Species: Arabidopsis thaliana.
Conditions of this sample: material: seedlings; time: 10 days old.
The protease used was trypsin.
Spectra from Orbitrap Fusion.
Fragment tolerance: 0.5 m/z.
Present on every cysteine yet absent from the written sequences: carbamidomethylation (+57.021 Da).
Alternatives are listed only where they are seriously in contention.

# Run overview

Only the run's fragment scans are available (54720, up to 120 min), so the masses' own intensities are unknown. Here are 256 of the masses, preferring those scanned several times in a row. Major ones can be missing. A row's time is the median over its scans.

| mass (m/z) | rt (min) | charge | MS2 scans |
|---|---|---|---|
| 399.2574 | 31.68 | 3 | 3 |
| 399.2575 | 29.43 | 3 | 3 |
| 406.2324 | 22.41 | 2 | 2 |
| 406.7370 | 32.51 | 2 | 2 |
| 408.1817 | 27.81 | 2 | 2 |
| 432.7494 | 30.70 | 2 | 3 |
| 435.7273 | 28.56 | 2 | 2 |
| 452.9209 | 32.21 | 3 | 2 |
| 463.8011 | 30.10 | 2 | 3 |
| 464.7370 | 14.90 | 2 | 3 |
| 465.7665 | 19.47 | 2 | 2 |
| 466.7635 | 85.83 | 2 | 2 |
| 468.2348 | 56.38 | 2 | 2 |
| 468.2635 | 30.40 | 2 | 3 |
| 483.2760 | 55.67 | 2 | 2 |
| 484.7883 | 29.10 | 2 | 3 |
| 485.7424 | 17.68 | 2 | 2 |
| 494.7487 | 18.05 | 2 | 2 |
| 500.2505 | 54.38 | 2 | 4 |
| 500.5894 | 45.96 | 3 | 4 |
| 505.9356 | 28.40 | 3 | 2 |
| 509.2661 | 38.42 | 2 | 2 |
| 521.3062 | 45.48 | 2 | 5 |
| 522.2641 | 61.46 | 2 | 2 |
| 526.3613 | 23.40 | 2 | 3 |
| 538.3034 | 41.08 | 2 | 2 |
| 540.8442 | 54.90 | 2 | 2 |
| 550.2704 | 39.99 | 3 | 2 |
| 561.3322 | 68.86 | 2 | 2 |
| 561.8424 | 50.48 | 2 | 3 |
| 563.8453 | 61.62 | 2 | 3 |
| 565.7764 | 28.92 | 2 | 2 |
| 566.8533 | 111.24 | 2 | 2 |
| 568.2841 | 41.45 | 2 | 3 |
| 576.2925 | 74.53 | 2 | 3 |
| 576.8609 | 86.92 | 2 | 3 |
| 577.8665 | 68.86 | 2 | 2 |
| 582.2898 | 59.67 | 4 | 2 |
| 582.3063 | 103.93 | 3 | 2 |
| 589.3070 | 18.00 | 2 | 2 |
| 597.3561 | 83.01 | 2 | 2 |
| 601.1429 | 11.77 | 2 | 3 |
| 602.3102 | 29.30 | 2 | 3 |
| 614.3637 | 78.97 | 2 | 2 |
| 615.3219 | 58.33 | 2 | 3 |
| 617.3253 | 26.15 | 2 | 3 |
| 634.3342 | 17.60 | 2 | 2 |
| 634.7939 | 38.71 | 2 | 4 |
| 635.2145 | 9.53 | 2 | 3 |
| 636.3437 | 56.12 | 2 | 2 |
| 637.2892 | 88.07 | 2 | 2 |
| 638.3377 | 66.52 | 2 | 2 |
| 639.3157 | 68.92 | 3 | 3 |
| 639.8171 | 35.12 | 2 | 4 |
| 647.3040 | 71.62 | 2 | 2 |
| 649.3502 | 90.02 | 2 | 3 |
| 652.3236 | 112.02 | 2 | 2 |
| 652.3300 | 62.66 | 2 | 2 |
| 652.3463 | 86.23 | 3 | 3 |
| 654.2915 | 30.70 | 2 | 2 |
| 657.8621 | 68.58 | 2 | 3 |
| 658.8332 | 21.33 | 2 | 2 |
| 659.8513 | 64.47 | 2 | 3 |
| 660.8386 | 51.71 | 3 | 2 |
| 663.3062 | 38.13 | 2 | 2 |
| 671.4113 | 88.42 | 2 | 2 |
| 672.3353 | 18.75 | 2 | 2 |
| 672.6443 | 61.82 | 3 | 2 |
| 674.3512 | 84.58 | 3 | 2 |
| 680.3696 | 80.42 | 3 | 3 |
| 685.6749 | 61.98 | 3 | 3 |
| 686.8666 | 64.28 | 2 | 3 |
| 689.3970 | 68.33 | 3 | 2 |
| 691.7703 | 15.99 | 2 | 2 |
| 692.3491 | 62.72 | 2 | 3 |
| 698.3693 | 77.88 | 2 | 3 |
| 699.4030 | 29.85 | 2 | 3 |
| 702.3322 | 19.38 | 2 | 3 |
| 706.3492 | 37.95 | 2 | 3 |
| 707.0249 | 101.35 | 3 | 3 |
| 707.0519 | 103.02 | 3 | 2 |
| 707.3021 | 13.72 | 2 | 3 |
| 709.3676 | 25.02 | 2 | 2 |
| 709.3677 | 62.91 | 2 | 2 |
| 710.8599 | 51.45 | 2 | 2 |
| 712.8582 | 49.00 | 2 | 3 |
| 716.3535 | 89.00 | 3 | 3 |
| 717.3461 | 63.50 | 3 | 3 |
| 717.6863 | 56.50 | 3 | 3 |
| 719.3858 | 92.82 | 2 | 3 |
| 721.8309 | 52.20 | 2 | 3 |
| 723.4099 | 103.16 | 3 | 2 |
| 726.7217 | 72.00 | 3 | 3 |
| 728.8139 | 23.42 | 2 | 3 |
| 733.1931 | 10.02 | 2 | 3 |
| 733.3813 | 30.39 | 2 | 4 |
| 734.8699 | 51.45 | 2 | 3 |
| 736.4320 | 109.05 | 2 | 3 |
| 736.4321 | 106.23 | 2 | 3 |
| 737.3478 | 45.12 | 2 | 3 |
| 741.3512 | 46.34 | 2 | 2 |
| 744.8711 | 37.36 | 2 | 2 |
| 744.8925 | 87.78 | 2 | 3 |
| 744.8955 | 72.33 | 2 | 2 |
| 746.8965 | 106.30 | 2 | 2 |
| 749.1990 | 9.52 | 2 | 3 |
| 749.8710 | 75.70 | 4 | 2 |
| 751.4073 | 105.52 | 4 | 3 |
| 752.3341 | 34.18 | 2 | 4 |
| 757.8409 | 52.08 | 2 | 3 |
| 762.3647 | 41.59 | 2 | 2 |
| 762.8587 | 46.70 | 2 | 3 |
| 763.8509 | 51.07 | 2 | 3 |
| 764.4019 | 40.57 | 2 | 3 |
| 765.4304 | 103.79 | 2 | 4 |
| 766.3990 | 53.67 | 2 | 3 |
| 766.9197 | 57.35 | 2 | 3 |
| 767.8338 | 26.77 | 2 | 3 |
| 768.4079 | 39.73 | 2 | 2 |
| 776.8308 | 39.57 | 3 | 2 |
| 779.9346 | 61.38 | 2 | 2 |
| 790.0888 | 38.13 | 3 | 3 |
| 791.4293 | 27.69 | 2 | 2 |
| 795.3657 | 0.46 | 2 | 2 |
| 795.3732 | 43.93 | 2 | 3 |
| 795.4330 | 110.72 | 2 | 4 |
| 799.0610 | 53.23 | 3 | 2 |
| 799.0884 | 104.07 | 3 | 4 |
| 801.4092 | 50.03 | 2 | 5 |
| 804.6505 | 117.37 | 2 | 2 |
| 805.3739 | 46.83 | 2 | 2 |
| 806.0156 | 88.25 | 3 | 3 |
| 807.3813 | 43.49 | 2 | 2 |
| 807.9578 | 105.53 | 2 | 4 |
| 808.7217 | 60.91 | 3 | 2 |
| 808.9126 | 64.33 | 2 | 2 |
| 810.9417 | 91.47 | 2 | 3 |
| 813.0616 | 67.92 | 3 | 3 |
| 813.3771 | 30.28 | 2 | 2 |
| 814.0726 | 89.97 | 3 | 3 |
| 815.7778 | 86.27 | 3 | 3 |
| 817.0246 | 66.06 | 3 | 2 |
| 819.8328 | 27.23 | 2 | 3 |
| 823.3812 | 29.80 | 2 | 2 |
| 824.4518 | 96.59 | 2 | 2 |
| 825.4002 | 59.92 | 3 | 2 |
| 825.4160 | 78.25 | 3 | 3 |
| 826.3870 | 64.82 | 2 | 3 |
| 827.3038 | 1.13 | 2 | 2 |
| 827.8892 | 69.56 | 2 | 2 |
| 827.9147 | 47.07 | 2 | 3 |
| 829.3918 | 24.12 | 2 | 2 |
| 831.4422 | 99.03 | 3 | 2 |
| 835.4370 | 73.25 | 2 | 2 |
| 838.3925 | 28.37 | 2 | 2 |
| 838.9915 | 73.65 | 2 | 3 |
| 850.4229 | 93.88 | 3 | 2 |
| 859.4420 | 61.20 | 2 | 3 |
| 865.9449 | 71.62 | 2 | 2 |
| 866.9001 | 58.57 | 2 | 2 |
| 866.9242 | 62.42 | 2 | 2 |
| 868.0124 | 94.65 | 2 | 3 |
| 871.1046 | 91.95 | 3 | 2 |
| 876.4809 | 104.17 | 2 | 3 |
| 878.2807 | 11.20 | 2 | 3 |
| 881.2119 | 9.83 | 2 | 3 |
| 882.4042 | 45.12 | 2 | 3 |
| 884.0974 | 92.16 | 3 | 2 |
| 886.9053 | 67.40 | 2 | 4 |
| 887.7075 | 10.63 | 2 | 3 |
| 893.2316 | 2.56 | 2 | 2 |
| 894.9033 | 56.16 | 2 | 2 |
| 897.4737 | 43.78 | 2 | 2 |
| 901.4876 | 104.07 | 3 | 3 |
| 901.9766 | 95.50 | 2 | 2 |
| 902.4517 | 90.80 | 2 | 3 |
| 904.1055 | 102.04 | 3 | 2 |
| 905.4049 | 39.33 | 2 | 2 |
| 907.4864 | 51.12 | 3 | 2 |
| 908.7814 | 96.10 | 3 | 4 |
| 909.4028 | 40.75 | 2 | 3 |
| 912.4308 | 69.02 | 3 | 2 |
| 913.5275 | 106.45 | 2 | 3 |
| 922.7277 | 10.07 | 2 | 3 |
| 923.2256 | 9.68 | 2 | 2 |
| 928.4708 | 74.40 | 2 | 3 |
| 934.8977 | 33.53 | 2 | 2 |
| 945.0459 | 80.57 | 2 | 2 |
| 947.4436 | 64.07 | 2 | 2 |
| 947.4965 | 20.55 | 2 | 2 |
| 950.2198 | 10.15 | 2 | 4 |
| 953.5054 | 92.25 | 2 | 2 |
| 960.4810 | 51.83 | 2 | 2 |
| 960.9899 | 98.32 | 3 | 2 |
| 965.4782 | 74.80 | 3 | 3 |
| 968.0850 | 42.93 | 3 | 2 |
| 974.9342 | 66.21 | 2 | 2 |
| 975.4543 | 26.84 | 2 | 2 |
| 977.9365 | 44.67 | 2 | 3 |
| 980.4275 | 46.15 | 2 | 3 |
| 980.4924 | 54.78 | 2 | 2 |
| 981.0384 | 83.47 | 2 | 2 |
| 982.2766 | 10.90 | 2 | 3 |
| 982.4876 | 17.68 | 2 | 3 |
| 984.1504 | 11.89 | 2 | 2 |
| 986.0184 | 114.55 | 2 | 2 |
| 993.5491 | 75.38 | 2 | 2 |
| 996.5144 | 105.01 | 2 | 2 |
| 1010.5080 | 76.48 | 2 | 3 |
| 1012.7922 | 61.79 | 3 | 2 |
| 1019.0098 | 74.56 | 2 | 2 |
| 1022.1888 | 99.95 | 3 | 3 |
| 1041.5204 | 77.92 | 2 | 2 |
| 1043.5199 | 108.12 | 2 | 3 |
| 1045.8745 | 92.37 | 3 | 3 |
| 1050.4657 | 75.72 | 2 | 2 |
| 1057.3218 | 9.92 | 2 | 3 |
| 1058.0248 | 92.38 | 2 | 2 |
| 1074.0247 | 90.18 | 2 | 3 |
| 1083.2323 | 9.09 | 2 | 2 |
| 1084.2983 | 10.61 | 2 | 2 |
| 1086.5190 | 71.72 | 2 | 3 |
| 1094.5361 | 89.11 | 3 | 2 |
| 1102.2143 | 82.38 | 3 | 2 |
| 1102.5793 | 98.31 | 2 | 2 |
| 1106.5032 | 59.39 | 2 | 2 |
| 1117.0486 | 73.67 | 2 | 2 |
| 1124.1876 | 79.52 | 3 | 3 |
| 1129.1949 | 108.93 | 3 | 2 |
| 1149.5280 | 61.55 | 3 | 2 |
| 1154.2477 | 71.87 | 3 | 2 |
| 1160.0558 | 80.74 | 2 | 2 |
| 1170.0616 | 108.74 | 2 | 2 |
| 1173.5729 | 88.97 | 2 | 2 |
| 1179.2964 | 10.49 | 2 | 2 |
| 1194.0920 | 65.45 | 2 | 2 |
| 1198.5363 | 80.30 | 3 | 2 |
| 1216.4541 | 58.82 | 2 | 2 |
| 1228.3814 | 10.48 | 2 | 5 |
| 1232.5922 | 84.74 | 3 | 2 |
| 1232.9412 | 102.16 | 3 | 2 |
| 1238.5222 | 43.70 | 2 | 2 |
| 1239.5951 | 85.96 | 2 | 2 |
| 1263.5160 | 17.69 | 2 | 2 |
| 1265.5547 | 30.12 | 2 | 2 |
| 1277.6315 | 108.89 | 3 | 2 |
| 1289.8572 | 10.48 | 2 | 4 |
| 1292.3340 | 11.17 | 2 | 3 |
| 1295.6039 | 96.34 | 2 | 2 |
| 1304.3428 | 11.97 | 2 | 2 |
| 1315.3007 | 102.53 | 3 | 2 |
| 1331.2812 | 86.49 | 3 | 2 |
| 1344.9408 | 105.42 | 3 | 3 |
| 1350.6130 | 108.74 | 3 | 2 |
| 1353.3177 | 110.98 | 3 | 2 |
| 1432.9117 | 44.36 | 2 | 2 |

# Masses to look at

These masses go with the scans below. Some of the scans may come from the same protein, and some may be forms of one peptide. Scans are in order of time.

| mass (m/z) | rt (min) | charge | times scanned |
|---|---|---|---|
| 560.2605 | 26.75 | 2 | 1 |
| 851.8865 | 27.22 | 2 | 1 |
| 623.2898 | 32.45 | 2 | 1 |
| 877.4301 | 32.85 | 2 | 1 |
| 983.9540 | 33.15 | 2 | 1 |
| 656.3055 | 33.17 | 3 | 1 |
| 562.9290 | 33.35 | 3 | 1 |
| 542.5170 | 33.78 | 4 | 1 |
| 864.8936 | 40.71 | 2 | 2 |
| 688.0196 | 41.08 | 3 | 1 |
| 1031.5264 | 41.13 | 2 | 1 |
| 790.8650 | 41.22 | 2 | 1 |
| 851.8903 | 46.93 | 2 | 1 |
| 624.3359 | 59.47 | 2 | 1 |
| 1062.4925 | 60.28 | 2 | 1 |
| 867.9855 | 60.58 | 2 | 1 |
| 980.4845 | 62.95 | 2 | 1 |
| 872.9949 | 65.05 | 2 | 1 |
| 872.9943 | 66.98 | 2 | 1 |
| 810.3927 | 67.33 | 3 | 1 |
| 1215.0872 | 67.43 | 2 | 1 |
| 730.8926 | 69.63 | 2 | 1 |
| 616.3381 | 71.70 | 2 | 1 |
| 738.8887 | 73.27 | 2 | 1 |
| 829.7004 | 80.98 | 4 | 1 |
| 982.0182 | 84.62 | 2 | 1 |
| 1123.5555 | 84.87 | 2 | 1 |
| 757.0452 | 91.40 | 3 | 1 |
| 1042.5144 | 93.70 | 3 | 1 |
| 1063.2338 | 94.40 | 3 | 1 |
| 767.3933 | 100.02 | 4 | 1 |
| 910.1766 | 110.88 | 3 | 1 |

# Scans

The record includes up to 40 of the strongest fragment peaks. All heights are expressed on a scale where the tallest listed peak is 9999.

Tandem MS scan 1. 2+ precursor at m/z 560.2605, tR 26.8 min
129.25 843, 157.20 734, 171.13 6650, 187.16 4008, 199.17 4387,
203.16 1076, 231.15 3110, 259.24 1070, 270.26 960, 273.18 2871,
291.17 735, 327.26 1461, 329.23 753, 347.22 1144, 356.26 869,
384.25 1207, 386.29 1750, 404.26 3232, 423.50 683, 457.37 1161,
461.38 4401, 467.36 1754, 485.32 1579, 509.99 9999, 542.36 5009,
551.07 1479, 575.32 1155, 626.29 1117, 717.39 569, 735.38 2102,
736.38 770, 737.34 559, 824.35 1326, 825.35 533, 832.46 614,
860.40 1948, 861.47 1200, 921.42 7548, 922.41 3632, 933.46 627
Candidate sequences: {"TPPSDFKCPA": "99%"}
Identified fragments: a(2) (171.13); y(2) (187.16); b(2) (199.17); y(3)-H2O (329.23); y(3) (347.22); y(8) 2+ (461.38); b(8) 2+ (467.36); y(9) 2+ (509.99); y(7) (824.35); y(7) M+1 (825.35); y(8) (921.42); y(8) M+1 (922.41); b(8) (933.46)

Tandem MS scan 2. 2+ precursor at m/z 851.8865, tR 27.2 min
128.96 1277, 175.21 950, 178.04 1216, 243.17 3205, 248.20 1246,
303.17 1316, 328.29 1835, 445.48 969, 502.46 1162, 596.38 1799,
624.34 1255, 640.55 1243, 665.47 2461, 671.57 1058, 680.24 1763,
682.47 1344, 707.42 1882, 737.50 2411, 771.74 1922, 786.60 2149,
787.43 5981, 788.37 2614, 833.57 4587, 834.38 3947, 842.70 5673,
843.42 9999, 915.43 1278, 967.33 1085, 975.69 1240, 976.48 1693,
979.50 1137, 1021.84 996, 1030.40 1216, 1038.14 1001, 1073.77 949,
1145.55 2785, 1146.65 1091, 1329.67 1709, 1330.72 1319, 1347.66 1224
Candidate sequences: {"GANLW[Oxidation]DDGSTHDAVTK": "90%"}
Identified fragments: b(2) (128.96); b(3) (243.17); y(2) (248.20); a(4) (328.29); y(12)-H2O 2+ (665.47); b(7) (788.37); prec-H2O 2+ (842.70); y(9) or b(9)-NH3 (915.43); y(10) (1030.40); y(11) (1145.55); y(11) M+1 (1146.65); y(12)-H2O (1329.67); y(12)-H2O M+1 (1330.72); y(12) (1347.66)

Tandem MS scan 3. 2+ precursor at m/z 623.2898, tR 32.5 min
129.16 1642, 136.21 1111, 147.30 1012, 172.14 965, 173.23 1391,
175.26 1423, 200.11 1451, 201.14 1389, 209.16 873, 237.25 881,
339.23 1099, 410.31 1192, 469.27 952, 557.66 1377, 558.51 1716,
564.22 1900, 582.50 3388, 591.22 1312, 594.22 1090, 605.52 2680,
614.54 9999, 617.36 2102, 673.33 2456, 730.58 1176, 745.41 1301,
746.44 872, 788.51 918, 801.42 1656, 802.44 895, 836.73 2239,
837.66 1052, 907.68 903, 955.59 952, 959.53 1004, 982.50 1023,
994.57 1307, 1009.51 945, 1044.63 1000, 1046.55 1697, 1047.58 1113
Candidate sequences: {"QASSAQGFFM[Oxidation]R": "99%"}
Identified fragments: a(2) (172.14); y(1) (175.26); b(2) (200.11); y(3) (469.27); prec-H2O 2+ (614.54); y(5) (673.33); y(6) (801.42); y(6) M+1 (802.44); y(8) (959.53); y(9) (1046.55); y(9) M+1 (1047.58)

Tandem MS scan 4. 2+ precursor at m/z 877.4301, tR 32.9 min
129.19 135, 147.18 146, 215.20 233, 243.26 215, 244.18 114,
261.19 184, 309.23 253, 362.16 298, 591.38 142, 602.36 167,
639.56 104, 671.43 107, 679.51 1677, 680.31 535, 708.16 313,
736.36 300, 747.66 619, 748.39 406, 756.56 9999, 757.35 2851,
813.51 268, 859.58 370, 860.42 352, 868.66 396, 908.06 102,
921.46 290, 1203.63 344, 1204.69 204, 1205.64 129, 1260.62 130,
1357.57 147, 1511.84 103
Candidate sequences: {"ELPGPGPGQGQGPGYTNK": "99%"}
Identified fragments: y(1)-H2O (129.19); y(1) (147.18); a(2) (215.20); y(2) (261.19); y(3) (362.16); y(6) or y(14) 2+ (679.51); y(15) 2+ (708.16); y(7) (736.36); y(16) 2+ (756.56); prec-H2O 2+ (868.66); y(9) (921.46); y(12) (1203.63); y(12) M+1 (1204.69); y(13) (1260.62)

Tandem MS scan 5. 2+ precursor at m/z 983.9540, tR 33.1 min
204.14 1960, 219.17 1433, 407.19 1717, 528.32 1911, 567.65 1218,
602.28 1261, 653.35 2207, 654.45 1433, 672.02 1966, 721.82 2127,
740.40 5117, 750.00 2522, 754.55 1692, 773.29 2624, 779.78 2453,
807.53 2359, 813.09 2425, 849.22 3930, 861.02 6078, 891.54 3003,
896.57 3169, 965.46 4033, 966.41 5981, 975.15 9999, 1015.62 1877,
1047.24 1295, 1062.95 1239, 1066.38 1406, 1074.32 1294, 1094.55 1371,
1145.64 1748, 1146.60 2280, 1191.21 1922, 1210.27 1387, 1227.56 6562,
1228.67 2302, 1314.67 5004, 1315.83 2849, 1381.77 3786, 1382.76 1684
Candidate sequences: {"FVYDKSPEEVTGEEH[Oxidation]GK": "70%"}
Identified fragments: y(2) (204.14); a(2) (219.17); b(5) (653.35); y(13) 2+ (721.82); b(6) (740.40); y(7) (773.29); y(15) 2+ (861.02); b(8) (966.41); prec-H2O 2+ (975.15); y(11) (1227.56); y(11) M+1 (1228.67); y(12) (1314.67); y(12) M+1 (1315.83)

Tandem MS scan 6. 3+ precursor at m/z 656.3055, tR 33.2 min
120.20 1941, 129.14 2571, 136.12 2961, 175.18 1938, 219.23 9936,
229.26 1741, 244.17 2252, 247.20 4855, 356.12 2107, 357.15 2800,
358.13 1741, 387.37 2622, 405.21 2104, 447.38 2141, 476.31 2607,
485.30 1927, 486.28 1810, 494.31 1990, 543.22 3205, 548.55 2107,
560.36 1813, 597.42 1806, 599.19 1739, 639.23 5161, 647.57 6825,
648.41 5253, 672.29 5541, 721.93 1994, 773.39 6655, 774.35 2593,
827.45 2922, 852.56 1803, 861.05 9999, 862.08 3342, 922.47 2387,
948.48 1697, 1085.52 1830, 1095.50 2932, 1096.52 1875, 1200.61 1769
Candidate sequences: {"FVYDKSPEEVTGEEH[Oxidation]GK": "35%"}
Identified fragments: y(1)-H2O (129.14); imm. Y (136.12); a(2) (219.23); b(2) (247.20); y(3) (357.15); y(7) 2+ (387.37); y(4) (486.28); b(9) 2+ (548.55); b(11)-H2O 2+ (639.23); y(6) (672.29); y(13) 2+ (721.93); y(7) (773.39); y(7) M+1 (774.35); y(15) 2+ (861.05); b(8)-H2O (948.48); b(9) (1095.50); b(9) M+1 (1096.52)

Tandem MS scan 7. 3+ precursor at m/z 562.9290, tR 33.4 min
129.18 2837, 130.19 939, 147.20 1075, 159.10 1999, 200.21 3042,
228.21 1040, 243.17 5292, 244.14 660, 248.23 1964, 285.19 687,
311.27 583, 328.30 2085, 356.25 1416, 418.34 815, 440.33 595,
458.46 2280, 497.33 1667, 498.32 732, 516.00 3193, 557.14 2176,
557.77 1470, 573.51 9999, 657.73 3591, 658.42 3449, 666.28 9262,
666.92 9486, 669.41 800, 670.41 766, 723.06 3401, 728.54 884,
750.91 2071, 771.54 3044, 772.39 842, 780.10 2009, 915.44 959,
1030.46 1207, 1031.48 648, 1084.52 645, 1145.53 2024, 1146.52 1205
Against scan 2, this peptide measures about 15.99 Da lighter. The peaks in common include that scan's b(2), b(3), y(2), y(10) and y(11).
Candidate sequences: {"GANLWDDGSTHDAVTK": "99%"}
Identified fragments: b(2) (129.18); y(1) (147.20); imm. W (159.10); b(3) (243.17); y(2) (248.23); a(4) (328.30); b(4) (356.25); y(4) (418.34); y(9) 2+ (458.46); y(10) 2+ (516.00); prec-H2O 3+ (557.14); y(11) 2+ (573.51); y(12) 2+ (666.28); y(13) 2+ (723.06); y(7) (771.54); y(14) 2+ (780.10); y(9) (915.44); y(10) (1030.46); y(10) M+1 (1031.48); y(11) (1145.53); y(11) M+1 (1146.52)

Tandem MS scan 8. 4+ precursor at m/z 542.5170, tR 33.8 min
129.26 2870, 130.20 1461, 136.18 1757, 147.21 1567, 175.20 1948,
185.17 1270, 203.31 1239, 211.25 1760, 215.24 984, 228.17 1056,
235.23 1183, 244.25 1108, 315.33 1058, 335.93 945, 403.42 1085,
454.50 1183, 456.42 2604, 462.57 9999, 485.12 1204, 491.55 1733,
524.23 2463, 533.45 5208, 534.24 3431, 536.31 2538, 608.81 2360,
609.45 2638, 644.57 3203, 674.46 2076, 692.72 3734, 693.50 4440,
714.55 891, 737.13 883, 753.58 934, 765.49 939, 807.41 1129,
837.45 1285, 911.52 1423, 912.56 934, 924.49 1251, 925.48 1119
Candidate sequences: {"TTGFDSSSPAYAAPHFSKPAK": "90%"}
Identified fragments: y(1)-H2O (129.26); imm. Y (136.18); y(1) (147.21); a(2) (175.20); b(2)-H2O (185.17); b(2) (203.31); y(3) (315.33); y(8) 2+ or y(13)-H2O 3+ (456.42); y(13) 3+ (462.57); y(14) 3+ (491.55); y(11) 2+ (608.81); y(12) 2+ (644.57); y(13) 2+ (692.72); y(8) (911.52); y(8) M+1 (912.56)

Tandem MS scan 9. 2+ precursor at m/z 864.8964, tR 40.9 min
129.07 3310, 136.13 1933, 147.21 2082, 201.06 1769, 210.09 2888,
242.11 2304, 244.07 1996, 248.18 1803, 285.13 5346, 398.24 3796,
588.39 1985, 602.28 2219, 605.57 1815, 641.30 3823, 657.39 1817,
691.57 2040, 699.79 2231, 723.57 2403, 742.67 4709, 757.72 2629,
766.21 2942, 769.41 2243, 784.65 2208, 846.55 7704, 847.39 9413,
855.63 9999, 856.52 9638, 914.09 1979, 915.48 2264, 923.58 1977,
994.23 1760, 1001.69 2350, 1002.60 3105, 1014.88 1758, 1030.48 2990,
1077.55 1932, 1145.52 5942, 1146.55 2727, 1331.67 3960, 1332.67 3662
Compared with scan 7, the neutral mass is about 42.01 Da heavier. The peaks in common include scan 7's y(1), y(2), y(9), y(10) and y(11). Moved by the same mass: scan 7's b(3) to 285.13, b(4) to 398.24.
Candidate sequences: {"[Acetyl]-GANLWDDGSTHDAVTK": "85%"}
Identified fragments: y(1)-H2O (129.07); y(1) (147.21); y(2) (248.18); b(3) (285.13); b(4) (398.24); y(12)-H2O 2+ (657.39); prec-H2O 2+ (855.63); y(9) (915.48); y(10) (1030.48); y(11) (1145.52); y(11) M+1 (1146.55); y(12) (1331.67); y(12) M+1 (1332.67)

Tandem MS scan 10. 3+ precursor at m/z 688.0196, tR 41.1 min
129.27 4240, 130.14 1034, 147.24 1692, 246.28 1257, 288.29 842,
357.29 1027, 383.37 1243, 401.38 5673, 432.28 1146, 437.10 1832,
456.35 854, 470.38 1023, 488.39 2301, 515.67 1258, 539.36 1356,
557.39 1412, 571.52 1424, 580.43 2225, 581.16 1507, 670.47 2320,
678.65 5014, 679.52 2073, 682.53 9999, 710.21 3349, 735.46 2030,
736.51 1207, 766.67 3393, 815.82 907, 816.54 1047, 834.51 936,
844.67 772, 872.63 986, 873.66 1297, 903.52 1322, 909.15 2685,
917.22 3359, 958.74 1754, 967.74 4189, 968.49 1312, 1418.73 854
Candidate sequences: {"KTSDVIGSDEGTHFTLQVK": "99%"}
Identified fragments: y(1)-H2O (129.27); y(1) (147.24); y(2) (246.28); y(3)-NH3 (357.29); b(4) (432.28); y(7) 2+ (437.10); y(4)-NH3 (470.38); y(9) 2+ (515.67); y(10)-H2O 2+ or y(5)-NH3 (571.52); y(10) 2+ (580.43); y(13) 2+ (710.21); y(6) (735.46); y(6) M+1 (736.51); y(14) 2+ (766.67); y(15) 2+ (815.82); b(16) 2+ (844.67); y(7) (872.63); y(16) 2+ (873.66); b(9) (903.52); b(17) 2+ (909.15); y(17) 2+ (917.22); b(18) 2+ or y(18)-H2O 2+ (958.74); y(18) 2+ (967.74); y(13) (1418.73)

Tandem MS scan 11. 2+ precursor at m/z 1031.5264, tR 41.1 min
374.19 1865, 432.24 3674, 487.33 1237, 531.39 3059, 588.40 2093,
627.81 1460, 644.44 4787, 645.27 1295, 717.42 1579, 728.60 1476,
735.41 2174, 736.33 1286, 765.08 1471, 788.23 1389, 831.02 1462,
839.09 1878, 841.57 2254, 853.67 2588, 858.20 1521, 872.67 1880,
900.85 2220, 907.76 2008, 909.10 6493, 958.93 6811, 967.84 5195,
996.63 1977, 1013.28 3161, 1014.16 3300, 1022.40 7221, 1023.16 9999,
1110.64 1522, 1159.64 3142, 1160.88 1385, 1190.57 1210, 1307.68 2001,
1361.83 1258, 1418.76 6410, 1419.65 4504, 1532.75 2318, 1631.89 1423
Same neutral mass as scan 10, at another charge and at about the same time. The peaks in common include that scan's b(4), b(17) 2+, y(6), y(7), y(13) and y(18) 2+.
Candidate sequences: {"KTSDVIGSDEGTHFTLQVK": "99%"}
Identified fragments: y(3) (374.19); b(4) (432.24); y(4) (487.33); b(5) (531.39); y(5) (588.40); b(6) (644.44); b(6) M+1 (645.27); y(6)-H2O (717.42); y(6) (735.41); y(6) M+1 (736.33); y(7) (872.67); b(17) 2+ (909.10); y(18) 2+ (967.84); prec-H2O 2+ (1022.40); y(10) (1159.64); b(12) (1190.57); y(12) (1361.83); y(13) (1418.76); y(13) M+1 (1419.65)

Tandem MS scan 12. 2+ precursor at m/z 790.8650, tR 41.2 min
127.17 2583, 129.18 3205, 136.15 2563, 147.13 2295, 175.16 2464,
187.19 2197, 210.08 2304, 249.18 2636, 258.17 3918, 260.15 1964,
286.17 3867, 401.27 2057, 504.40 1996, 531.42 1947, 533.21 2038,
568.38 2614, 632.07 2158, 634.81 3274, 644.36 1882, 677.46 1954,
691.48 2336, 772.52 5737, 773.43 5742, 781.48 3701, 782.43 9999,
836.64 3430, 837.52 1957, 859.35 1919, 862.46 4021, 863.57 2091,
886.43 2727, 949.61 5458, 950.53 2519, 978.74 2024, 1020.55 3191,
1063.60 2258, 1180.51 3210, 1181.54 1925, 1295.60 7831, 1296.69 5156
Candidate sequences: {"VWDCASGQCTGVLK": "99%"}
Identified fragments: y(1)-H2O (129.18); y(1) (147.13); a(2) (258.17); y(2) (260.15); b(2) (286.17); b(3) (401.27); a(4) (533.21); y(6) (677.46); prec-H2O 2+ (781.48); y(8) (862.46); y(8) M+1 (863.57); b(8)-H2O (886.43); y(9) (949.61); y(9) M+1 (950.53); y(10) (1020.55); y(11) (1180.51); y(11) M+1 (1181.54); y(12) (1295.60); y(12) M+1 (1296.69)

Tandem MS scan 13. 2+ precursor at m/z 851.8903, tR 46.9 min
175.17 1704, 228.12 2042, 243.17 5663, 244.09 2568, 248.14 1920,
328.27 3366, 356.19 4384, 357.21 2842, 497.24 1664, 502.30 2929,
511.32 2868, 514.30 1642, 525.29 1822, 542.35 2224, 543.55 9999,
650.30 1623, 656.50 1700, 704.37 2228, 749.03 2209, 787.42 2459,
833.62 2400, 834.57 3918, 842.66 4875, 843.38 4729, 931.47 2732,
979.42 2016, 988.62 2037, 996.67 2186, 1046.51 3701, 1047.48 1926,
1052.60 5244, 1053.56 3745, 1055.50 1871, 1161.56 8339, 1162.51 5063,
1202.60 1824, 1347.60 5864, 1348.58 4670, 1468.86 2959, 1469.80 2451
Candidate sequences: {"GANLWDDGSTH[Oxidation]DAVTK": "35%"}
Identified fragments: b(3) (243.17); y(2) (248.14); a(4) (328.27); b(4) (356.19); a(5) (514.30); b(5)-NH3 (525.29); b(5) (542.35); y(7) (787.42); prec-H2O 2+ (842.66); y(9) (931.47); y(10) (1046.51); y(10) M+1 (1047.48); y(11) (1161.56); y(11) M+1 (1162.51); y(12) (1347.60); y(12) M+1 (1348.58)

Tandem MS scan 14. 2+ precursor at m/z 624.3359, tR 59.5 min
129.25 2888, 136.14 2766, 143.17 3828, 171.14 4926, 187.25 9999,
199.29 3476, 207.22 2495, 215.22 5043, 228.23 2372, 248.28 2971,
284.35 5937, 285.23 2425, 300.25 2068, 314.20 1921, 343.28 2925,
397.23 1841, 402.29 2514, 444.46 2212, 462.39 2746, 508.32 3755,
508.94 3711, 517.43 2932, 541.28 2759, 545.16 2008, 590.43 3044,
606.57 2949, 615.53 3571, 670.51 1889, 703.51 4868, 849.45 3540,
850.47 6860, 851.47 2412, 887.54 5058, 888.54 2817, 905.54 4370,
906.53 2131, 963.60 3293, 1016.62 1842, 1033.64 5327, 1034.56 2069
Candidate sequences: {"DVQW[Oxidation]LQTITK": "90%"}
Identified fragments: y(1)-H2O (129.25); a(2) (187.25); b(2) (215.22); y(2) (248.28); b(3) (343.28); y(4)-H2O or y(7)-H2O 2+ (444.46); y(4) (462.39); y(8) 2+ or a(4) (517.43); y(5) (590.43); prec-H2O 2+ (615.53); y(6) (703.51); b(7) (887.54); y(7) (905.54); y(7) M+1 (906.53); y(8)-NH3 (1016.62); y(8) (1033.64); y(8) M+1 (1034.56)

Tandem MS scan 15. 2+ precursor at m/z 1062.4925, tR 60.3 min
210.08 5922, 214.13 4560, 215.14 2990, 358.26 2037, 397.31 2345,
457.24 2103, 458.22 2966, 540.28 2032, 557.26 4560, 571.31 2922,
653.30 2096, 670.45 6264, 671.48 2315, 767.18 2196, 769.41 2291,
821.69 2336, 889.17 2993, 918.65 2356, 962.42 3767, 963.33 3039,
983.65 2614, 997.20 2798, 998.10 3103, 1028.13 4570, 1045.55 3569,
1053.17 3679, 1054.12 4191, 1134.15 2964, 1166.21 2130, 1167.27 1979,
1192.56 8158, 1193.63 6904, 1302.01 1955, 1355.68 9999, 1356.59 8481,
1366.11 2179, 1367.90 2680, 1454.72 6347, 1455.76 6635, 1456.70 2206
Candidate sequences: {"VNVDEIVYTENSNSYYSK": "90%"}
Identified fragments: b(2) (214.13); y(3) (397.31); b(5)-NH3 (540.28); b(5) (557.26); b(6)-NH3 (653.30); b(6) (670.45); b(6) M+1 (671.48); b(7) (769.41); y(8) (962.42); prec-H2O 2+ (1053.17); y(10) (1192.56); y(10) M+1 (1193.63); y(11) (1355.68); y(11) M+1 (1356.59); y(12) (1454.72); y(12) M+1 (1455.76)

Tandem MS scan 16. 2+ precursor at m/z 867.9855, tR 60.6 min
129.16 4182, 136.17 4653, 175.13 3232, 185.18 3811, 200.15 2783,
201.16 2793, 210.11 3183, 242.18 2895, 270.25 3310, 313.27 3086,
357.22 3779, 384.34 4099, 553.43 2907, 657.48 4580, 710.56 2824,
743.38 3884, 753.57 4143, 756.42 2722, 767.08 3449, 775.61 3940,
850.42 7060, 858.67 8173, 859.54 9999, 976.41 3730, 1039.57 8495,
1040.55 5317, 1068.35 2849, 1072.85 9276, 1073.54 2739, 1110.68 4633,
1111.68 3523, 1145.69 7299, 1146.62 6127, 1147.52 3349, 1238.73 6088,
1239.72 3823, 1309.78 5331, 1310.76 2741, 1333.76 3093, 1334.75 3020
Candidate sequences: {"IAIQAGAAGIIVSNH[Oxidation]GAR": "70%"}
Identified fragments: y(1) (175.13); b(2) (185.18); a(3) (270.25); y(5)-NH3 (553.43); y(6) (657.48); y(15)-H2O 2+ (710.56); b(9) (753.57); y(7) (756.42); y(10) (1039.57); y(10) M+1 (1040.55); y(11) (1110.68); y(11) M+1 (1111.68); y(13) (1238.73); y(13) M+1 (1239.72); y(14) (1309.78); y(14) M+1 (1310.76)

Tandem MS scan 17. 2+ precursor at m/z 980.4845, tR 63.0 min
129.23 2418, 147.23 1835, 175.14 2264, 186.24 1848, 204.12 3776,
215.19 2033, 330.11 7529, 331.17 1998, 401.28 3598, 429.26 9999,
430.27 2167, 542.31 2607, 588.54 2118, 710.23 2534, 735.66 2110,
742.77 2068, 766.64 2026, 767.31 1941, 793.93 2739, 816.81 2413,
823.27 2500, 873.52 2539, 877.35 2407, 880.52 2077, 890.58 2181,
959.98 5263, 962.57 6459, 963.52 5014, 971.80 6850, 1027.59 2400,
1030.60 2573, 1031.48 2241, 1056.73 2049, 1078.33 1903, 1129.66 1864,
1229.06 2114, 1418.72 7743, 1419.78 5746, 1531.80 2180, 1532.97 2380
Compared with scan 10, the neutral mass is about 102.08 Da lighter. The peaks in common include scan 10's y(1), y(6), y(13), y(14) 2+ and y(16) 2+. Moved by the same mass, divided by the ion's charge: that scan's b(4) to 330.11 (b(3) here), b(16) 2+ to 793.93 (b(15) 2+ here).
Candidate sequences: {"[Delta:H(2)C(2)]-TSDVIGSDEGTHFTLQVK": "90%"}
Identified fragments: y(1) (147.23); b(2) (215.19); b(3) (330.11); a(4) (401.28); b(4) (429.26); b(4) M+1 (430.27); b(5) (542.31); y(5) (588.54); y(6) (735.66); y(14) 2+ (766.64); b(15) 2+ (793.93); y(16) 2+ (873.52); prec-H2O 2+ (971.80); y(9) (1030.60); y(13) (1418.72); y(13) M+1 (1419.78); y(14) (1531.80); y(14) M+1 (1532.97)

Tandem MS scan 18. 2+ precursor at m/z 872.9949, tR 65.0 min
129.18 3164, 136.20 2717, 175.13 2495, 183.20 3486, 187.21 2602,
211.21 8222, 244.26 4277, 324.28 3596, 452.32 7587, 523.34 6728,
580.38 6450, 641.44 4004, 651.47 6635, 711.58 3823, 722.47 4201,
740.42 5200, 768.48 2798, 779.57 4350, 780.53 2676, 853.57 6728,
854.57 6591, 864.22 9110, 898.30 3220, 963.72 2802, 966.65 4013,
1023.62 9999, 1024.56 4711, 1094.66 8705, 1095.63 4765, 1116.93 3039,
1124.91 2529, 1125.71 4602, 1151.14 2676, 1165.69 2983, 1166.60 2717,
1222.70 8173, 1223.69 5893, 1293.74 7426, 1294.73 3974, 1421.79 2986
Candidate sequences: {"[Delta:H(2)C(2)]-IAIQAGAAGIIVSNHGAR": "90%"}
Identified fragments: y(1) (175.13); a(2) (183.20); b(2) (211.21); b(3) (324.28); b(4) (452.32); b(5) (523.34); b(6) (580.38); y(6) (641.44); b(7) (651.47); y(15) 2+ (711.58); b(8) (722.47); y(7) (740.42); b(9) (779.57); b(9) M+1 (780.53); y(8) (853.57); prec-H2O 2+ (864.22); y(9) (966.65); y(10) (1023.62); y(10) M+1 (1024.56); y(11) (1094.66); y(11) M+1 (1095.63); y(12) (1165.69); y(12) M+1 (1166.60); y(13) (1222.70); y(13) M+1 (1223.69); y(14) (1293.74); y(14) M+1 (1294.73); y(15) (1421.79)

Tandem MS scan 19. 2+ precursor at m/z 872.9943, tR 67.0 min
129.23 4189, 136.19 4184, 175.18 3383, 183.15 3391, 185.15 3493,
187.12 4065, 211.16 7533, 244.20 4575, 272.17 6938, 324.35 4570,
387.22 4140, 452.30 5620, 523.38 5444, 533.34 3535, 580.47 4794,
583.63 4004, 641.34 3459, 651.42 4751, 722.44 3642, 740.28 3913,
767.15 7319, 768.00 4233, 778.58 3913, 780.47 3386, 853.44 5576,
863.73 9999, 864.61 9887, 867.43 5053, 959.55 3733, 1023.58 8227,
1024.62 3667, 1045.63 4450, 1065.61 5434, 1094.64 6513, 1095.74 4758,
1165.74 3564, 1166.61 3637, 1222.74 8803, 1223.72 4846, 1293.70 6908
Same precursor as scan 18, but 2 min later. Recurring here: that scan's y(6), y(7), y(8), y(10), y(11), y(12), y(13) and y(14).
Candidate sequences: {"[Delta:H(2)C(2)]-IAIQAGAAGIIVSNHGAR": "90%"}
Identified fragments: y(1) (175.18); a(2) (183.15); b(2) (211.16); b(3) (324.35); b(4) (452.30); b(5) (523.38); b(6) (580.47); y(12) 2+ (583.63); y(6) (641.34); b(7) (651.42); b(8) (722.44); y(7) (740.28); y(8) (853.44); prec-H2O 2+ (863.73); y(10) (1023.58); y(10) M+1 (1024.62); y(11) (1094.64); y(11) M+1 (1095.74); y(12) (1165.74); y(13) (1222.74); y(13) M+1 (1223.72); y(14) (1293.70)

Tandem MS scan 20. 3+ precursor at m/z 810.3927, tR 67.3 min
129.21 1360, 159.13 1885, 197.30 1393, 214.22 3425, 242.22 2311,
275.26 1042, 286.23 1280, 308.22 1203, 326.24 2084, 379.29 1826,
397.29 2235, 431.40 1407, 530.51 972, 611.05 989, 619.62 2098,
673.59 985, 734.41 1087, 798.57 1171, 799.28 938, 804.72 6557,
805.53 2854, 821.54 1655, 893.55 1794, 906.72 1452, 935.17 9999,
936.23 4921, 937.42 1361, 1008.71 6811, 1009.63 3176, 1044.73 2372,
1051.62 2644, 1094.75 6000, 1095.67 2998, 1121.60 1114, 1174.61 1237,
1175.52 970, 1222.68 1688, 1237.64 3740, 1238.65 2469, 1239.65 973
Candidate sequences: {"QLTAFGSDDGTVWDDGAYVGVKK": "99%"}
Identified fragments: imm. W (159.13); a(2) (214.22); b(2) (242.22); y(2) (275.26); b(3)-NH3 (326.24); b(4)-NH3 (397.29); y(4) (431.40); y(5) (530.51); y(11) 2+ (619.62); y(8) (821.54); y(17) 2+ (906.72); y(18) 2+ (935.17); y(19) 2+ (1008.71); y(10) (1051.62); y(21) 2+ (1094.75); b(12)-H2O (1174.61); b(12)-H2O M+1 (1175.52); y(11) (1237.64); y(11) M+1 (1238.65)

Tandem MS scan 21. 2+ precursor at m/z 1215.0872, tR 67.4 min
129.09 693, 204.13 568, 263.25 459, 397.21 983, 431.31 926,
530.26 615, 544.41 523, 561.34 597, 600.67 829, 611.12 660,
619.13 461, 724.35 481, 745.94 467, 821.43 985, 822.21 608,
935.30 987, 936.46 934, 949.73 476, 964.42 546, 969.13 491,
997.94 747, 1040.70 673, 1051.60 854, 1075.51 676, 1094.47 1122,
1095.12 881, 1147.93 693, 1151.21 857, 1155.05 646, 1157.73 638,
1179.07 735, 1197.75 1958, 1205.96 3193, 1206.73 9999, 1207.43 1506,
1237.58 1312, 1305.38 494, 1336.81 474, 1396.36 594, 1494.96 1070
The same neutral mass as scan 20, at another charge and at about the same time. Recurring here: that scan's y(4), y(5), y(8), y(10), y(11) and y(21) 2+.
Candidate sequences: {"QLTAFGSDDGTVWDDGAYVGVKK": "99%"}
Identified fragments: y(1)-H2O (129.09); b(4)-NH3 (397.21); y(4) (431.31); y(5) (530.26); b(5)-NH3 (544.41); b(5) (561.34); y(8) (821.43); b(9) (935.30); y(9) (936.46); a(10) (964.42); y(10) (1051.60); b(11)-H2O (1075.51); y(21) 2+ (1094.47); y(22) 2+ (1151.21); prec-H2O 2+ (1205.96); y(11) (1237.58); y(12) (1336.81)

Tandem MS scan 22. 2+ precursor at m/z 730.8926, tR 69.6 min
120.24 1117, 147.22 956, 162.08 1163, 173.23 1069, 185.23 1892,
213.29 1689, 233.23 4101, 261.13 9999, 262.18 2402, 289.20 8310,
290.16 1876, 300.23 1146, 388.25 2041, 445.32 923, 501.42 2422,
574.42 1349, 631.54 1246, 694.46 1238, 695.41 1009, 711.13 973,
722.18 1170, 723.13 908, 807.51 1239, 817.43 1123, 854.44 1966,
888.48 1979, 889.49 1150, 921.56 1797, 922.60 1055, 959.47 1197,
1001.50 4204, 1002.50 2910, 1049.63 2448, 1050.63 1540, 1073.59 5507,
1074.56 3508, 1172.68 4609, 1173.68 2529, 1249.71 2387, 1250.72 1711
Candidate sequences: {"[Delta:H(2)C(2)]-VYVGQAQDGISAVK": "80%"}
Identified fragments: y(1) (147.22); a(2) (261.13); b(2) (289.20); y(3)-NH3 (300.23); b(3) (388.25); b(4) (445.32); y(6) (574.42); prec-H2O 2+ (722.18); y(8) (817.43); y(9) (888.48); y(9) M+1 (889.49); y(11) (1073.59); y(11) M+1 (1074.56); y(12) (1172.68); y(12) M+1 (1173.68)

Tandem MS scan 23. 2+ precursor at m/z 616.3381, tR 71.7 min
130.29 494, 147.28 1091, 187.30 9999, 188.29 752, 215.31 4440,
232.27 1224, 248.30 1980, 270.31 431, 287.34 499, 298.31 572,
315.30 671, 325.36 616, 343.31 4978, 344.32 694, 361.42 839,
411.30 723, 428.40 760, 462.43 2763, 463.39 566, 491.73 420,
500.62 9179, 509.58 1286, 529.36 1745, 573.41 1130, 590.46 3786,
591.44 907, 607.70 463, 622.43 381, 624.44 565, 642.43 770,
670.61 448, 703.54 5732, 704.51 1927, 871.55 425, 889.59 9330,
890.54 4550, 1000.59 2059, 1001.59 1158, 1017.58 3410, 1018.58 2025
Against scan 14, the neutral mass is about 16.00 Da lighter. Recurring here: that scan's b(2), b(3), y(2), y(4), y(5) and y(6). Shifted by that mass: scan 14's b(7) to 871.55, y(7) to 889.59, y(8) to 1017.58.
Candidate sequences: {"DVQWLQTITK": "99%"}
Identified fragments: y(1)-NH3 (130.29); y(1) (147.28); a(2) (187.30); b(2) (215.31); y(2) (248.30); a(3) (315.30); b(3)-H2O (325.36); b(3) (343.31); y(3) (361.42); y(4) (462.43); y(4) M+1 (463.39); y(8)-H2O 2+ (500.62); y(8) 2+ (509.58); b(4) (529.36); y(5)-NH3 (573.41); y(5) (590.46); y(5) M+1 (591.44); prec-H2O 2+ (607.70); b(5)-H2O (624.44); b(5) (642.43); y(6) (703.54); y(6) M+1 (704.51); b(7) (871.55); y(7) (889.59); y(7) M+1 (890.54); y(8)-NH3 (1000.59); y(8)-NH3 M+1 (1001.59); y(8) (1017.58); y(8) M+1 (1018.58)

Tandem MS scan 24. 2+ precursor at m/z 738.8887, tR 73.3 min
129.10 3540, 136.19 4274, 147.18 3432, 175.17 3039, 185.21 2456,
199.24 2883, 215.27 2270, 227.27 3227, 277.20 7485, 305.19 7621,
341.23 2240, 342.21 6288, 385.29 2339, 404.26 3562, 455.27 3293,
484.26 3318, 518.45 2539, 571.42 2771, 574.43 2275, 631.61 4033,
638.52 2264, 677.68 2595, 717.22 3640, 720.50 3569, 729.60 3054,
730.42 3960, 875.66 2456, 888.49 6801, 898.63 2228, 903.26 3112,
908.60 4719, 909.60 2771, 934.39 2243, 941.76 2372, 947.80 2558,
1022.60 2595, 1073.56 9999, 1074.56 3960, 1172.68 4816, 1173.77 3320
Candidate sequences: {"[Acetyl]-VYVGQAQDGISAVK": "30%"}
Identified fragments: y(1)-H2O (129.10); imm. Y (136.19); y(1) (147.18); a(2) (277.20); b(2) (305.19); y(4) or b(3) (404.26); b(5)-H2O (571.42); y(6) (574.43); prec-H2O 2+ (729.60); y(9) (888.49); y(11) (1073.56); y(11) M+1 (1074.56); y(12) (1172.68); y(12) M+1 (1173.77)

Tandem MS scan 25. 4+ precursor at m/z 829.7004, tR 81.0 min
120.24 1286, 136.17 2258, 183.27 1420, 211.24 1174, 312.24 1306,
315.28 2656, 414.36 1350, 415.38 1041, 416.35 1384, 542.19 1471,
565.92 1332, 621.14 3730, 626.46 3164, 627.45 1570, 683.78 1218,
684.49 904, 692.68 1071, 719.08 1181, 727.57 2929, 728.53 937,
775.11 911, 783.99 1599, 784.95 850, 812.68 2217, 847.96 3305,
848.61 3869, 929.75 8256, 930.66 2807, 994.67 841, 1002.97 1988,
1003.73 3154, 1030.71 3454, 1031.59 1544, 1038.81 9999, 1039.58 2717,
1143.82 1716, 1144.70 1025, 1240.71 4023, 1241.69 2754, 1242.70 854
Candidate sequences: {"KIIGFHGSAGGNLNSLGAYFAPLTTTTPLTPAK": "90%"}
Identified fragments: imm. F (120.24); imm. Y (136.17); y(3) (315.28); y(4) (416.35); b(17) 3+ (542.19); b(18) 3+ (565.92); y(12) 2+ (621.14); y(6) (626.46); y(6) M+1 (627.45); y(7) (727.57); y(7) M+1 (728.53); b(16)-H2O 2+ (775.11); b(16) 2+ (783.99); b(17) 2+ (812.68); b(18) 2+ (847.96); b(19) 2+ or y(9) (929.75); b(20) 2+ (1002.97); y(10) (1030.71); y(10) M+1 (1031.59); b(21) 2+ (1038.81); y(11) or b(23) 2+ (1143.82); y(12) (1240.71); y(12) M+1 (1241.69)

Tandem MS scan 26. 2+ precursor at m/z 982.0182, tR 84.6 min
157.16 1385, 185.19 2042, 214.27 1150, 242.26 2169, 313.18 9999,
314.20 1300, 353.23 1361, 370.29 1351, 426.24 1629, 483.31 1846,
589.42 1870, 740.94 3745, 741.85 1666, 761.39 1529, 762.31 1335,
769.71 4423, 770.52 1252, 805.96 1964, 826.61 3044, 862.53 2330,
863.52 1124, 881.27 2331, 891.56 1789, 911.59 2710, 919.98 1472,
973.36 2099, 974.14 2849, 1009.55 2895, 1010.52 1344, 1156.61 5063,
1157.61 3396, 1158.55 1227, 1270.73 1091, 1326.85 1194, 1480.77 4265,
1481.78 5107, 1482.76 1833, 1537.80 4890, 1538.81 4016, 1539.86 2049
Candidate sequences: {"AIQIGPGGIFFTGDGTGQVK": "99%"}
Identified fragments: a(2) (157.16); b(2) (185.19); b(3) (313.18); b(4) (426.24); b(5) (483.31); y(6) (589.42); y(15) 2+ (740.94); y(8) (761.39); y(16) 2+ (769.71); y(9) (862.53); y(9) M+1 (863.52); prec-H2O 2+ (973.36); y(10) (1009.55); y(10) M+1 (1010.52); y(11) (1156.61); y(11) M+1 (1157.61); y(13) (1326.85); y(15) (1480.77); y(16) (1537.80); y(16) M+1 (1538.81)

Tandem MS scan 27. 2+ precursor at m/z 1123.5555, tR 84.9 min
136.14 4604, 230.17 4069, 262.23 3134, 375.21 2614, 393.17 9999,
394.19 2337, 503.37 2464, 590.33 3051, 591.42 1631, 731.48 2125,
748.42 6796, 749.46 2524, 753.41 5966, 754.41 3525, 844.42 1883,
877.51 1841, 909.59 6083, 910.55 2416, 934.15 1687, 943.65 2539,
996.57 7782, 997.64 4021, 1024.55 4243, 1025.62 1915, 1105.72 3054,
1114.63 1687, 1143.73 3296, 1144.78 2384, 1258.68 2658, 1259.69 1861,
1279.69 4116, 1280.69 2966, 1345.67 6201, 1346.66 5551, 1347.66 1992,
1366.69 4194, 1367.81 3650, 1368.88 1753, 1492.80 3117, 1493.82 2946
Candidate sequences: {"SSTTTTSTLSGVVFEPFEEVK": "90%"}
Identified fragments: y(3) (375.21); y(6)-NH3 or y(13)-H2O 2+ (731.48); y(6) (748.42); y(6) M+1 (749.46); y(7) (877.51); y(8) or b(11) (1024.55); prec-H2O 2+ (1114.63); y(11) (1279.69); y(11) M+1 (1280.69); y(12) (1366.69); y(12) M+1 (1367.81)

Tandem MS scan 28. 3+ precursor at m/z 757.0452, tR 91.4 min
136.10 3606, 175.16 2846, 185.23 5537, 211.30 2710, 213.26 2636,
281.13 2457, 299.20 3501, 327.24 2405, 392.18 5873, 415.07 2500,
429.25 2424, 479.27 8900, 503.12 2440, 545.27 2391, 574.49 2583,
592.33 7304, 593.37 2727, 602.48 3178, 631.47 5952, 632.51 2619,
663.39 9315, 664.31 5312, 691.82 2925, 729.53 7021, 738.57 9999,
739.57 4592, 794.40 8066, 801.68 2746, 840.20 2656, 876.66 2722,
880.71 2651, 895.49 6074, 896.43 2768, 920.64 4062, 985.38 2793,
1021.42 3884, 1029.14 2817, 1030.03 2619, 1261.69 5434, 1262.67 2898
Candidate sequences: {"VLQMLRDEFELTMALSGCR": "99%"}
Identified fragments: y(1) (175.16); a(2) (185.23); b(2) (213.26); y(3) (392.18); y(4) (479.27); y(5) (592.33); y(5) M+1 (593.37); b(10) 2+ (631.47); y(6) (663.39); y(6) M+1 (664.31); b(12)-H2O 2+ (729.53); b(12) 2+ (738.57); y(7) (794.40); y(8) (895.49); y(8) M+1 (896.43); y(17) 2+ (1029.14); b(10) (1261.69); b(10) M+1 (1262.67)

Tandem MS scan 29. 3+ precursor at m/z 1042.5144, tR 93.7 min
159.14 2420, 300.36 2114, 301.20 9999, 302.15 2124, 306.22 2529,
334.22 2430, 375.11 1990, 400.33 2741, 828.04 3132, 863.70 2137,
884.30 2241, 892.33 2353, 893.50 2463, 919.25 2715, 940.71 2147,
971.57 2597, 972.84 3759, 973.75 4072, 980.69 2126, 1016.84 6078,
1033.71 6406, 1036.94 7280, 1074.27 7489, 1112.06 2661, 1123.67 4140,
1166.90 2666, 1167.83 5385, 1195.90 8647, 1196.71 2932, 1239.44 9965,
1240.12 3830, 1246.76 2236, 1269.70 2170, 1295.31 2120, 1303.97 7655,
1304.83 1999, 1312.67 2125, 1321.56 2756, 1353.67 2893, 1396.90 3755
Candidate sequences: {"WFSVESGSVDSPPVILIHGFPSQAYSYR": "90%"}
Identified fragments: imm. W (159.14); a(2) (306.22); b(2) (334.22); y(8) (971.57); y(17) 2+ (972.84); y(27) 3+ (980.69); y(18) 2+ (1016.84); prec-H2O 3+ (1036.94); y(19) 2+ (1074.27); y(20) 2+ (1123.67); y(21) 2+ (1166.90); y(22) 2+ (1195.90); y(23) 2+ (1239.44); b(24) 2+ (1269.70); y(24) 2+ (1303.97); y(11) (1312.67); y(25) 2+ (1353.67); y(26) 2+ (1396.90)

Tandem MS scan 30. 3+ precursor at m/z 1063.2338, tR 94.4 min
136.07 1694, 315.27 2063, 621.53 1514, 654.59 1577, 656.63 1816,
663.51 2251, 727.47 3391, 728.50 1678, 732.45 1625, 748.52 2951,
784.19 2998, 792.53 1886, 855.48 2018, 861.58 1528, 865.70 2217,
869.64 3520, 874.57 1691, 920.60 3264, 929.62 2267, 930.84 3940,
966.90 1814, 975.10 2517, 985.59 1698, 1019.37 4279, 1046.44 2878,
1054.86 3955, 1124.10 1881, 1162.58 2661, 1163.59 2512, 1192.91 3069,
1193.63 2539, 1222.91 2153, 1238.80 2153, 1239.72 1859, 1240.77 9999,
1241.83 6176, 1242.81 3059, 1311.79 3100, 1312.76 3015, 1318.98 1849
Against scan 25, this peptide measures about 128.09 Da lighter. The peaks in common include that scan's y(3), y(7) and y(12). Shifted by that mass, divided by the ion's charge: scan 25's b(17) 2+ to 748.52 (b(16) 2+ here), b(18) 2+ to 784.19 (b(17) 2+ here).
Candidate sequences: {"IIGFHGSAGGNLNSLGAYFAPLTTTTPLTPAK": "90%"}
Identified fragments: imm. Y (136.07); y(3) (315.27); y(13) 2+ (656.63); b(14) 2+ (663.51); y(7) (727.47); y(7) M+1 (728.50); b(16) 2+ (748.52); b(17) 2+ (784.19); b(18) 2+ (865.70); y(9) (929.62); y(25) 2+ or b(13) (1238.80); y(12) (1240.77); y(12) M+1 (1241.83); y(13) (1311.79); y(13) M+1 (1312.76)

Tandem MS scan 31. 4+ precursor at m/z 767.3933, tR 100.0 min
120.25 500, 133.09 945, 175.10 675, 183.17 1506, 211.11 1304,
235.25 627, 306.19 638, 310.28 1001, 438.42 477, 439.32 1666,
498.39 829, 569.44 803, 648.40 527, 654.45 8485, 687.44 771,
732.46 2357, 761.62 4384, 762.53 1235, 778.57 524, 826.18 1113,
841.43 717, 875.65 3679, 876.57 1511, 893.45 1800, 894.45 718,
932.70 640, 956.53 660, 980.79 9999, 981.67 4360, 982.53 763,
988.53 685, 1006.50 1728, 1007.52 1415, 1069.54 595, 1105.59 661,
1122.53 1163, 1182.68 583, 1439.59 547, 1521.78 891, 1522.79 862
Candidate sequences: none found

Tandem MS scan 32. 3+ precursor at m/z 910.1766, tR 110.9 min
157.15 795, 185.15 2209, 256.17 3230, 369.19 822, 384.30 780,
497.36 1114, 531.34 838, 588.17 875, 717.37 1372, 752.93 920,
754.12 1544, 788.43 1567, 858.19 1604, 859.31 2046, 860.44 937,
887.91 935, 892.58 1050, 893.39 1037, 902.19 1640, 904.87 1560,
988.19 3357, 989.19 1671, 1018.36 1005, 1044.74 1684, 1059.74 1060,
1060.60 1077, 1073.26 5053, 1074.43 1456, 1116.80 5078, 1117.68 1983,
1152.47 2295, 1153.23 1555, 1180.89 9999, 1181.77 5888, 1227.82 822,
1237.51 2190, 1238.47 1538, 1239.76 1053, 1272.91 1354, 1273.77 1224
Candidate sequences: {"ALALGASGIFIGRPVVFSLAAEGEAGVR": "99%"}
Identified fragments: b(2) (185.15); b(3) (256.17); b(4) (369.19); y(4)-H2O (384.30); b(6) (497.36); y(5) (531.34); y(7) (717.37); b(16)-H2O 2+ (752.93); y(8) (788.43); y(17) 2+ (858.19); y(9) (859.31); y(9) M+1 (860.44); y(19) 2+ (988.19); y(20) 2+ (1044.74); y(21) 2+ (1073.26); y(22) 2+ (1116.80); y(23) 2+ (1152.47); y(24) 2+ (1180.89); b(13) (1227.82); y(25) 2+ (1237.51); y(26) 2+ (1272.91)

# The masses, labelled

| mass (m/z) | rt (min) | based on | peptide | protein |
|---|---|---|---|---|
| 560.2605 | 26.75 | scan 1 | TPPSDFKCPA | CWLP |
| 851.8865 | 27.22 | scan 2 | GANLW[Oxidation]DDGSTHDAVTK | PBP1 |
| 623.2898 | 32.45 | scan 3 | QASSAQGFFM[Oxidation]R | 26-kD peroxisomal membrane protein (A7VJH1) |
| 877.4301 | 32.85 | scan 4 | ELPGPGPGQGQGPGYTNK | ZFWD2 |
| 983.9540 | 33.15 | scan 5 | FVYDKSPEEVTGEEH[Oxidation]GK (uncertain) | PBP1 (or a close relative), if the peptide is right |
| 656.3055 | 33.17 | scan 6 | FVYDKSPEEVTGEEH[Oxidation]GK (only a guess) | PBP1 (or a close relative), if the peptide is right |
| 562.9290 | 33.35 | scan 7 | GANLWDDGSTHDAVTK | PBP1 |
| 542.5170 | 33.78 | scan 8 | TTGFDSSSPAYAAPHFSKPAK | 26-kD peroxisomal membrane protein (A7VJH1) |
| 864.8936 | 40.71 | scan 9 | [Acetyl]-GANLWDDGSTHDAVTK | PBP1 |
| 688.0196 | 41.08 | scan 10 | KTSDVIGSDEGTHFTLQVK | PBP1 |
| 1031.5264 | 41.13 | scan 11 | KTSDVIGSDEGTHFTLQVK | PBP1 |
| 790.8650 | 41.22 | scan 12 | VWDCASGQCTGVLK | ZFWD2 |
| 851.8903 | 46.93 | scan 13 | GANLWDDGSTH[Oxidation]DAVTK (only a guess) | PBP1, if the peptide is right |
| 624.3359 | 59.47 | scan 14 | DVQW[Oxidation]LQTITK | (S)-2-hydroxy-acid oxidase (A0A7G2EKV9) |
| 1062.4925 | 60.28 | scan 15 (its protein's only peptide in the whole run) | VNVDEIVYTENSNSYYSK | Srp40 C-terminal domain-containing protein (A0A178UMD7) (rests on one peptide) |
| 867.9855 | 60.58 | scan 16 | IAIQAGAAGIIVSNH[Oxidation]GAR (uncertain) | (S)-2-hydroxy-acid oxidase (A0A7G2EKV9) (or a close relative), if the peptide is right |
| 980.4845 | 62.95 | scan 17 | [Delta:H(2)C(2)]-TSDVIGSDEGTHFTLQVK | PBP1 |
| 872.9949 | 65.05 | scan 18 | [Delta:H(2)C(2)]-IAIQAGAAGIIVSNHGAR | (S)-2-hydroxy-acid oxidase (A0A7G2EKV9) (or a close relative) |
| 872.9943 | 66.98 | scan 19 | [Delta:H(2)C(2)]-IAIQAGAAGIIVSNHGAR | (S)-2-hydroxy-acid oxidase (A0A7G2EKV9) (or a close relative) |
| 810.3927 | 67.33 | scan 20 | QLTAFGSDDGTVWDDGAYVGVKK | PBP1 |
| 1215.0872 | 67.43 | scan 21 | QLTAFGSDDGTVWDDGAYVGVKK | PBP1 |
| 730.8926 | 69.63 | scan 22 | [Delta:H(2)C(2)]-VYVGQAQDGISAVK (uncertain) | PBP1 (or a close relative), if the peptide is right |
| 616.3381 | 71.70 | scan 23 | DVQWLQTITK | (S)-2-hydroxy-acid oxidase (A0A7G2EKV9) |
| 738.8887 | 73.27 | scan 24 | [Acetyl]-VYVGQAQDGISAVK (only a guess) | PBP1 (or a close relative), if the peptide is right |
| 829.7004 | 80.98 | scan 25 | KIIGFHGSAGGNLNSLGAYFAPLTTTTPLTPAK | PBP1 |
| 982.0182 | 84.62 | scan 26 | AIQIGPGGIFFTGDGTGQVK | ZFWD2 |
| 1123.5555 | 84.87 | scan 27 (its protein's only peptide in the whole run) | SSTTTTSTLSGVVFEPFEEVK | FER3 (rests on one peptide) |
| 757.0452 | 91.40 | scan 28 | VLQMLRDEFELTMALSGCR | (S)-2-hydroxy-acid oxidase (A0A7G2EKV9) (or a close relative) |
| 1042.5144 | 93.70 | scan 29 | WFSVESGSVDSPPVILIHGFPSQAYSYR | AT4g12830/T20K18_180 (Q93ZN4) |
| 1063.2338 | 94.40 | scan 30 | IIGFHGSAGGNLNSLGAYFAPLTTTTPLTPAK | PBP1 |
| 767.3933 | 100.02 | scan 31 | unlabelled | - |
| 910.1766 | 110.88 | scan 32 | ALALGASGIFIGRPVVFSLAAEGEAGVR | (S)-2-hydroxy-acid oxidase (A0A7G2EKV9) |

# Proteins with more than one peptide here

- Scans 2, 7, 9, 10, 11, 17, 20, 21, 25 and 30: 6 peptides of PYK10-binding protein 1 (PBP1, O04314). These scans cover residues 12-27, 100-118 and 121-176 of its 298 residues. Scans 5, 6, 13, 22 and 24 may belong here too.
- Scans 3 and 8: 2 peptides of 26-kD peroxisomal membrane protein (A7VJH1). These scans cover residues 100-110 and 134-154 of its 286 residues.
- Scans 4, 12 and 26: 3 peptides of Zinc finger CCCH domain-containing protein 63 (ZFWD2, Q9FNZ1). These scans cover residues 55-72, 177-190 and 411-430 of its 443 residues.
- Scans 14, 18, 19, 23, 28 and 32: 4 peptides of (S)-2-hydroxy-acid oxidase (AT9943_LOCUS11023, A0A7G2EKV9). These scans cover residues 240-257, 326-344, 592-601 and 674-701 of its 744 residues. 2 of the peptides could also come from a close relative. Scan 16 may belong here too.